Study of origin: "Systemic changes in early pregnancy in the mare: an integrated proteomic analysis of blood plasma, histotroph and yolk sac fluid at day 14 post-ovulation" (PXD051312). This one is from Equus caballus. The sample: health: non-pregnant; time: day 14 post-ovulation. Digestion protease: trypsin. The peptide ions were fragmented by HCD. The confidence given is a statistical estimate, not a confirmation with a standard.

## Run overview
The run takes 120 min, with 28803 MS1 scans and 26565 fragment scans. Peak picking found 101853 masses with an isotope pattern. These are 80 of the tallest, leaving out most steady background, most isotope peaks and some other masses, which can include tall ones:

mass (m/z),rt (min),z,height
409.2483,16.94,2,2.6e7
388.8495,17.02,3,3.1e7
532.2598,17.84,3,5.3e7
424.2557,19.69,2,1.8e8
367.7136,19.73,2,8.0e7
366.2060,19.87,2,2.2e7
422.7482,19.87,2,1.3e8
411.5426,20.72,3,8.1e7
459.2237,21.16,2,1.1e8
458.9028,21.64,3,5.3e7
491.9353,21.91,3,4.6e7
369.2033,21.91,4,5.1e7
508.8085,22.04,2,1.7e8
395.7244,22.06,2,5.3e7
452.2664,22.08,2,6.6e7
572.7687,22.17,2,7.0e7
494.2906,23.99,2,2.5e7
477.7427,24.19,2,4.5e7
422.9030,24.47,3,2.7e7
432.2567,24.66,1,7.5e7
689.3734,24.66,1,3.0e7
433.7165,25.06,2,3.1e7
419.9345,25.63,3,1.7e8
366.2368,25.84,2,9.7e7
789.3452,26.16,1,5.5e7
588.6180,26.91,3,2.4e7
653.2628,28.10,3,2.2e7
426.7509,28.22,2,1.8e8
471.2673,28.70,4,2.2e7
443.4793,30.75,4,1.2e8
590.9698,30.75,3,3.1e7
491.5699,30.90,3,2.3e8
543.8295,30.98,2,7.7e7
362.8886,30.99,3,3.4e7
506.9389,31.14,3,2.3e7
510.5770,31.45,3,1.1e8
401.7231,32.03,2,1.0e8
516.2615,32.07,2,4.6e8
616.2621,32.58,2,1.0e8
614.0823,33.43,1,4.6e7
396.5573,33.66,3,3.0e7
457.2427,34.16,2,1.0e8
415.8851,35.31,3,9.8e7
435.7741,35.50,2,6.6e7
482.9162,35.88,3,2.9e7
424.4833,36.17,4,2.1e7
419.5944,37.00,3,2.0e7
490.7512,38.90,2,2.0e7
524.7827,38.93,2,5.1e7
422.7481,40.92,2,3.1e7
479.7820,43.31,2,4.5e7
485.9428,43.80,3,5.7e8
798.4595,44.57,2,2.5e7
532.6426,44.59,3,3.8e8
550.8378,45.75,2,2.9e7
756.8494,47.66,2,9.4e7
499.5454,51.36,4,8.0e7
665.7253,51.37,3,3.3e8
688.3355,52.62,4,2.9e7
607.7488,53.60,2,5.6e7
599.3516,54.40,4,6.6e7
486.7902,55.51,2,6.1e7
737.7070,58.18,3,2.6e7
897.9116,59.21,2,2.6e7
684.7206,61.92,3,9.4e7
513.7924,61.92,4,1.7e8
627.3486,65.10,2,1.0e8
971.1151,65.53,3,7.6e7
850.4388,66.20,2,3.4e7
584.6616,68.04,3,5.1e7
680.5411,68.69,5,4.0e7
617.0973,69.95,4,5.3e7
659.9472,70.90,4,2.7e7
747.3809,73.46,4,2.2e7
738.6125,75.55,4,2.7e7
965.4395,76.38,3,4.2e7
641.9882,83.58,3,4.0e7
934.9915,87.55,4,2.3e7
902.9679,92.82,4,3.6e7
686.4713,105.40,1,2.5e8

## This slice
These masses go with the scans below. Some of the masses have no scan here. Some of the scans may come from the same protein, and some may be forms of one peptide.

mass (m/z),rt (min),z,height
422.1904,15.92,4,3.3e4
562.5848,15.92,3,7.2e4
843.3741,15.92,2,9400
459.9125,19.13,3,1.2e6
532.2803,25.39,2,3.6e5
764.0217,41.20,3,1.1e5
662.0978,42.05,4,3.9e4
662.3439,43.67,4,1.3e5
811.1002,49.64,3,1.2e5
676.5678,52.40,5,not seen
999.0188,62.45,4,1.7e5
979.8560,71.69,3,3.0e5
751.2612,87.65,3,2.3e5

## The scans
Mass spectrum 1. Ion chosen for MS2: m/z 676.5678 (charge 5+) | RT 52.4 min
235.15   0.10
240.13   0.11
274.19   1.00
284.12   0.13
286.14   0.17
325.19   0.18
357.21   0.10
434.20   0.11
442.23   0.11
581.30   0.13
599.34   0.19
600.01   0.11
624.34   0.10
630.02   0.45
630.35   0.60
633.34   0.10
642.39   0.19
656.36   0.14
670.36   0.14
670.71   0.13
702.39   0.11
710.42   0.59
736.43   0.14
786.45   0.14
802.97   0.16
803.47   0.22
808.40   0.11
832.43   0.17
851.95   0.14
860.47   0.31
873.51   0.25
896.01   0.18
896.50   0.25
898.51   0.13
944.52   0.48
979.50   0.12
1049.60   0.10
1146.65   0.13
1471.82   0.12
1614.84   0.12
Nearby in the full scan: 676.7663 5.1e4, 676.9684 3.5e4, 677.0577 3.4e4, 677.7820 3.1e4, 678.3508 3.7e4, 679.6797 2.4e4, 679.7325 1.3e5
Peaks accounted for:
274.19  y2
710.42  y12²⁺
802.97  y14²⁺
860.47  y15²⁺
896.01  y16²⁺
944.52  y17²⁺
630.02  y17³⁺
832.43  b8
979.50  b9
851.95  y15-NH3²⁺
442.23  b4-H2O
656.36  b6-H2O
284.12  int. PAN(deam)
286.14  int. VDA
434.20  int. TGFQ
630.35  y17³⁺ 13C
803.47  y14²⁺ 13C
Peptide call: TKTETITGFQVDAVPAN(deam)GQPPIQRTIKPDVR (high)

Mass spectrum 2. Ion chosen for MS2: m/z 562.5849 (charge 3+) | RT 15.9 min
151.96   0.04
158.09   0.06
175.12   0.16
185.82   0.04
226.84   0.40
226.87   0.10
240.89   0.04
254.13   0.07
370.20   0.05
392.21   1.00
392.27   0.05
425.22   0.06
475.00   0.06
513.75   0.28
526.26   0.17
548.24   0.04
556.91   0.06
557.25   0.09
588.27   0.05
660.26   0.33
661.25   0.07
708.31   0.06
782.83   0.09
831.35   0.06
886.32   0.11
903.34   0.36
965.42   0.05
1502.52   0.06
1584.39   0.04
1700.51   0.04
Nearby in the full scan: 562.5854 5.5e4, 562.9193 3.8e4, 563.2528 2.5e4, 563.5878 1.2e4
Peaks accounted for:
175.12  y1
425.22  y3
526.26  y4
392.21  y6²⁺
513.75  y8²⁺
708.31  y11²⁺
660.26  b5
903.34  b7
158.09  y1-NH3
254.13  b2-NH3
886.32  b7-NH3
556.91  prec-NH3³⁺
557.25  prec-NH3³⁺ 13C
Peptide call: NRC(cam)NDQDTRTSYR (very high)

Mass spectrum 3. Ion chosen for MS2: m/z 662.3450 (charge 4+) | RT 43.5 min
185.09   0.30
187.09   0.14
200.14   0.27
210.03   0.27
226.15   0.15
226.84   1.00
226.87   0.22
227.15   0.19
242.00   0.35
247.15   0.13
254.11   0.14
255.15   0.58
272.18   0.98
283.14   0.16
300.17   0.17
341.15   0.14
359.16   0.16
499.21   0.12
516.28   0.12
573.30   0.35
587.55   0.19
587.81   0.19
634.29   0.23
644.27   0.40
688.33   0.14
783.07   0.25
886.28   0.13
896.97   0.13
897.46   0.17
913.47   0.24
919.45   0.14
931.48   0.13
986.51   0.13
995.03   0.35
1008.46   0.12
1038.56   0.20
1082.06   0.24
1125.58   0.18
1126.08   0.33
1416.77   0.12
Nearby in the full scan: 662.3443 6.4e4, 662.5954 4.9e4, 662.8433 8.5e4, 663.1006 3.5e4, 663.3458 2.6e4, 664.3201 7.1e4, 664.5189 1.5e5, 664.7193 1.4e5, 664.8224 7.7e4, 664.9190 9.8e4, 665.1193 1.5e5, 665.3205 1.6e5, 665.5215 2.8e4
Peaks accounted for:
516.28  y5
573.30  y6
688.33  y7
913.47  y9
896.97  y17²⁺
995.03  y19²⁺
1038.56  y20²⁺
1082.06  y21²⁺
1125.58  y22²⁺
783.07  y23³⁺
587.55  y23⁴⁺
300.17  b2
986.51  y19-NH3²⁺
272.18  a2
359.16  int. PSSS
1126.08  y22²⁺ 13C
Peptide call: WLPSSSPVTGYRVTTTPKN(deam)GPGQSK (high)

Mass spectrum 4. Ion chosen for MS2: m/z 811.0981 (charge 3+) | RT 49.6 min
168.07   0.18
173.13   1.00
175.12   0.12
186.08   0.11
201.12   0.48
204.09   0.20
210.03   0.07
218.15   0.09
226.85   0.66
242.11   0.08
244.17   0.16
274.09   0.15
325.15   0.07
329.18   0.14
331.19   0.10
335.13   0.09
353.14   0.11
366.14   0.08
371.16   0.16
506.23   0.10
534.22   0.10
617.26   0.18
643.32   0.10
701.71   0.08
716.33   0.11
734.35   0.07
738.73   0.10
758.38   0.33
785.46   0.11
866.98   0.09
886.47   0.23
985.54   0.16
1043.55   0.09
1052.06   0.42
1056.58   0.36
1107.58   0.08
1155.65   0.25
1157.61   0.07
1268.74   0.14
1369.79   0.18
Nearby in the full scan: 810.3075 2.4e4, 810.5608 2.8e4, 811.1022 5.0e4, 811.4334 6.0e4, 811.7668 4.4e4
Peaks accounted for:
244.17  y2
331.19  y3
758.38  y7
886.47  y8
985.54  y9
1056.58  y10
1155.65  y11
1268.74  y12
1369.79  y13
785.46  y15²⁺
866.98  y16²⁺
1052.06  y20²⁺
701.71  y20³⁺
201.12  b2
329.18  b3
1043.55  y20-NH3²⁺
1107.58  y21-NH3²⁺
173.13  a2
242.11  int. PGS
371.16  int. PGSE
534.22  int. PGSEY
Peptide call: SLQPGSEYTVTLVAVKGNQQSPK (very high)

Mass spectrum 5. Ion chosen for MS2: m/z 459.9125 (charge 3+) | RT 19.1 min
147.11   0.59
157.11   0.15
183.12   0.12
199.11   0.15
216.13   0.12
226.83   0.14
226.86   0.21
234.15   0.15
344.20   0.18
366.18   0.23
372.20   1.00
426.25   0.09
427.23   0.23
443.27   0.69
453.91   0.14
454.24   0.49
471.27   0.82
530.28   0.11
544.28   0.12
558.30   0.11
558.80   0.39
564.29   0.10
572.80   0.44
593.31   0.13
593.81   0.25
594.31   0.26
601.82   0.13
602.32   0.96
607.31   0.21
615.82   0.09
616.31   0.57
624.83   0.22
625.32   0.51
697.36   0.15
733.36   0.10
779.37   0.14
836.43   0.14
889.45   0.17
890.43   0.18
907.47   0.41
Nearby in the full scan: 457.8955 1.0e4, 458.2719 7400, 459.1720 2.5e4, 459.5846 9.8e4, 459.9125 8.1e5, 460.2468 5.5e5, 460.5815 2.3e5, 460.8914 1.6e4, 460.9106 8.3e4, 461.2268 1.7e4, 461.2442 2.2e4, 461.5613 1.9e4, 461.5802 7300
Peaks accounted for: no assignments
Peptide call: unknown

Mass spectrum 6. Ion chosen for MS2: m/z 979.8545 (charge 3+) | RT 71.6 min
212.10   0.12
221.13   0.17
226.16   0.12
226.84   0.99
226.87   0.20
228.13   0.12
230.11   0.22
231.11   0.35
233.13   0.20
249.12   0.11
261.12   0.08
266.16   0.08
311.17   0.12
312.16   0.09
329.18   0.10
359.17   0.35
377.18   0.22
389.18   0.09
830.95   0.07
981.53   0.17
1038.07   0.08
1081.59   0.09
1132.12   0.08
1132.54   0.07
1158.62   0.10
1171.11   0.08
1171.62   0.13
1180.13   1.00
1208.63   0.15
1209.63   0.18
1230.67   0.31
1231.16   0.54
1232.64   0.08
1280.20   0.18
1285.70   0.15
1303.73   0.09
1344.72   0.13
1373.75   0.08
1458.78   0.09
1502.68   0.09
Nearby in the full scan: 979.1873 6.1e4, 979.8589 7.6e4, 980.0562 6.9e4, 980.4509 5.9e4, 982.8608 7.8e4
Peaks accounted for:
1373.75  y12
830.95  y14²⁺
1180.13  y21²⁺
1230.67  y22²⁺
1280.20  y23²⁺
249.12  b2
377.18  b3
1285.70  y11-NH3
1171.11  y21-H2O²⁺
1171.62  y21-NH3²⁺
231.11  b2-H2O
359.17  b3-H2O
221.13  a2
212.10  int. PN
228.13  int. QV
230.11  int. TQ
311.17  int. PNV
329.18  int. TQV
Peptide call: FTQVTPTSLTAQWTAPNVQLTGYRVR picked at isotope +2 (low)

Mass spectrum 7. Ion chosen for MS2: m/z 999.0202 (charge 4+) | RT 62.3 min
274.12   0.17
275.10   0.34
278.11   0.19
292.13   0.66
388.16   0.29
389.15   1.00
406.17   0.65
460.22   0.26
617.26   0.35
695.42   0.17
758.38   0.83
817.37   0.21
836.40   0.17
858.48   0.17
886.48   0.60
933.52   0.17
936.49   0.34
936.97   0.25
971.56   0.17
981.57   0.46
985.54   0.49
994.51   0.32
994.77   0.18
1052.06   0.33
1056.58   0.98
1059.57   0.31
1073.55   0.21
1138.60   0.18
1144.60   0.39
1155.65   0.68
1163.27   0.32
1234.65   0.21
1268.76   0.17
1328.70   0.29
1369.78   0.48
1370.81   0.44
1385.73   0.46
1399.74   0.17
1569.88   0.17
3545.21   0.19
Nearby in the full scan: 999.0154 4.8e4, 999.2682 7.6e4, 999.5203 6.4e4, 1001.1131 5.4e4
Peaks accounted for:
758.38  y7
886.48  y8
985.54  y9
1056.58  y10
1155.65  y11
1369.78  y13
1569.88  y15
1052.06  y20²⁺
1163.27  y33³⁺
292.13  b2
406.17  b3
1138.60  y11-NH3
858.48  y16-NH3²⁺
274.12  b2-H2O
275.10  b2-NH3
388.16  b3-H2O
389.15  b3-NH3
936.49  b17-H2O²⁺
936.97  b17-NH3²⁺
994.51  prec-NH3⁴⁺
278.11  int. YN
695.42  int. PLRSLQ
994.77  prec-NH3⁴⁺ 13C
Peptide call: QYNVGPSASQYPLRSLQPGSEYTVTLVAVKGNQQSPK picked at isotope +1 (high)

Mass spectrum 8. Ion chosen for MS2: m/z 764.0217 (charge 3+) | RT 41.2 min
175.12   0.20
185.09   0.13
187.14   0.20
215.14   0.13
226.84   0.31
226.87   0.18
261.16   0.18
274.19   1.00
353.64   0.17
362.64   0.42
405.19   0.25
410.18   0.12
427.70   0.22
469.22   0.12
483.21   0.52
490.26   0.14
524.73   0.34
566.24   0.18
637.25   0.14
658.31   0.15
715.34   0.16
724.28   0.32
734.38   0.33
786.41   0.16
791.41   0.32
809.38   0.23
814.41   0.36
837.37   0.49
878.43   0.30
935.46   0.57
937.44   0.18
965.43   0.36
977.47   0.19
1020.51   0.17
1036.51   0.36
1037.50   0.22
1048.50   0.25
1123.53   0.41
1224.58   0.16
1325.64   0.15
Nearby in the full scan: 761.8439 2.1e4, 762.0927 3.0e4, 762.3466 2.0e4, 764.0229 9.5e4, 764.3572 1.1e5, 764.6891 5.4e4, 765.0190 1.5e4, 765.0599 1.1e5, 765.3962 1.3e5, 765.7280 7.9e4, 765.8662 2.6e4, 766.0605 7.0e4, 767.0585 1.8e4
Peaks accounted for:
175.12  y1
274.19  y2
490.26  y4
734.38  y6
791.41  y7
878.43  y8
935.46  y9
1036.51  y10
1123.53  y11
1224.58  y12
1325.64  y13
637.25  b5
724.28  b6
362.64  b6²⁺
837.37  b7
965.43  b8
483.21  b8²⁺
353.64  b6-H2O²⁺
410.18  b7-H2O²⁺
524.73  b9-H2O²⁺
809.38  a7
Peptide call: C(pyrocam)ERHASLQTTSTGSGPFTDVR (moderate)

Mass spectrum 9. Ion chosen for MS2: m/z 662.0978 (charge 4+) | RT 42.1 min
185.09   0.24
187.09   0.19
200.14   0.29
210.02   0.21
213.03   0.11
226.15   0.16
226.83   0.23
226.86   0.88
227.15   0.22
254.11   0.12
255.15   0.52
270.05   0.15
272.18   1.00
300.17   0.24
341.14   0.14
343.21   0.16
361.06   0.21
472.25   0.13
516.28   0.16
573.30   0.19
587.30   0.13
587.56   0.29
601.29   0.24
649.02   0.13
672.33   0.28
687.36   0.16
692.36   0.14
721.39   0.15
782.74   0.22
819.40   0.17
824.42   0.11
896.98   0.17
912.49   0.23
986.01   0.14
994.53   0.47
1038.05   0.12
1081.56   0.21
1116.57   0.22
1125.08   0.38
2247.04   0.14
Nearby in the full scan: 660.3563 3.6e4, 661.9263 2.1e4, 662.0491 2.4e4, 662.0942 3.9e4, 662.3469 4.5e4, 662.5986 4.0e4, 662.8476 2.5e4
Against scan 3, the neutral mass is about 0.99 Da lighter. Shared peaks include scan 3's b2, y5 and y6. Moved by the same mass, divided by the ion's charge: scan 3's y9 to 912.49, y19²⁺ to 994.53, y20²⁺ to 1038.05, y21²⁺ to 1081.56, y22²⁺ to 1125.08.
Peaks accounted for:
516.28  y5
573.30  y6
912.49  y9
994.53  y19²⁺
1038.05  y20²⁺
692.36  y20³⁺
1081.56  y21²⁺
721.39  y21³⁺
1125.08  y22²⁺
782.74  y23³⁺
587.30  y23⁴⁺
300.17  b2
986.01  y19-NH3²⁺
1116.57  y22-NH3²⁺
272.18  a2
185.09  int. PS
226.15  int. PK
587.56  y23⁴⁺ 13C
Peptide call: WLPSSSPVTGYRVTTTPKNGPGQSK (high)

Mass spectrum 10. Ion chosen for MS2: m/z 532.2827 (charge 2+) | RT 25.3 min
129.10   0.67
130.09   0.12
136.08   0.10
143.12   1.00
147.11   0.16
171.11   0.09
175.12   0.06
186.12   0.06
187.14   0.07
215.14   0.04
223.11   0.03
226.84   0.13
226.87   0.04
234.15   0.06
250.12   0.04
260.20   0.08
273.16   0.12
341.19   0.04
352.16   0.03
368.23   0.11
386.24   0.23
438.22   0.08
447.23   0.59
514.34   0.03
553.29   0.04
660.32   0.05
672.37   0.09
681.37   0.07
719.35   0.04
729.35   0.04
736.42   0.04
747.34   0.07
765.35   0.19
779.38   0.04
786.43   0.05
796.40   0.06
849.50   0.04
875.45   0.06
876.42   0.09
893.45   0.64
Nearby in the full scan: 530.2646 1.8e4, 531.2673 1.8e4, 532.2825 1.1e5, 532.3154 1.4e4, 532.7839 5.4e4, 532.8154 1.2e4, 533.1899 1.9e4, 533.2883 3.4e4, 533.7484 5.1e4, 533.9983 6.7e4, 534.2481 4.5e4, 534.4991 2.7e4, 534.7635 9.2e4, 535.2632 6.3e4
Peaks accounted for:
147.11  y1
234.15  y2
681.37  y6
341.19  y6²⁺
796.40  y7
893.45  y8
447.23  y8²⁺
171.11  b2
129.10  y1-H2O
130.09  y1-NH3
273.16  y3-H2O
876.42  y8-NH3
438.22  y8-H2O²⁺
143.12  a2
Peptide call: GIPDRFSGSK (very high)

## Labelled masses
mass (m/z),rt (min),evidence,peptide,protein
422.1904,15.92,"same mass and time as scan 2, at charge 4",NRC(cam)NDQDTRTSYR,FN1
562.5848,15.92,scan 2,NRC(cam)NDQDTRTSYR,FN1
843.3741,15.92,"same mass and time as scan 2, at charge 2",NRC(cam)NDQDTRTSYR,FN1
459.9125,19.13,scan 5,unlabelled,-
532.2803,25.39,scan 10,GIPDRFSGSK,IGL
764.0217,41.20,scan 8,C(pyrocam)ERHASLQTTSTGSGPFTDVR (uncertain),"FN1, if the peptide is right"
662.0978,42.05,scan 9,WLPSSSPVTGYRVTTTPKNGPGQSK,FN1
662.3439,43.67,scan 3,WLPSSSPVTGYRVTTTPKN(deam)GPGQSK,FN1
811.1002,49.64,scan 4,SLQPGSEYTVTLVAVKGNQQSPK,FN1
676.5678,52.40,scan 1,TKTETITGFQVDAVPAN(deam)GQPPIQRTIKPDVR,FN1
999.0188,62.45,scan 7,QYNVGPSASQYPLRSLQPGSEYTVTLVAVKGNQQSPK picked at isotope +1,FN1
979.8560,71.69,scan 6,FTQVTPTSLTAQWTAPNVQLTGYRVR picked at isotope +2 (uncertain),"FN1, if the peptide is right"
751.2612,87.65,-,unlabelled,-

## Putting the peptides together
- Scans 1, 2, 3, 4, 7 and 9: 5 peptides of Fibronectin (FN1, Q28377). These scans cover residues 229-241, 1041-1077, 1653-1677 and 1927-1957 of its 2477 residues. Scans 6 and 8 may belong here too.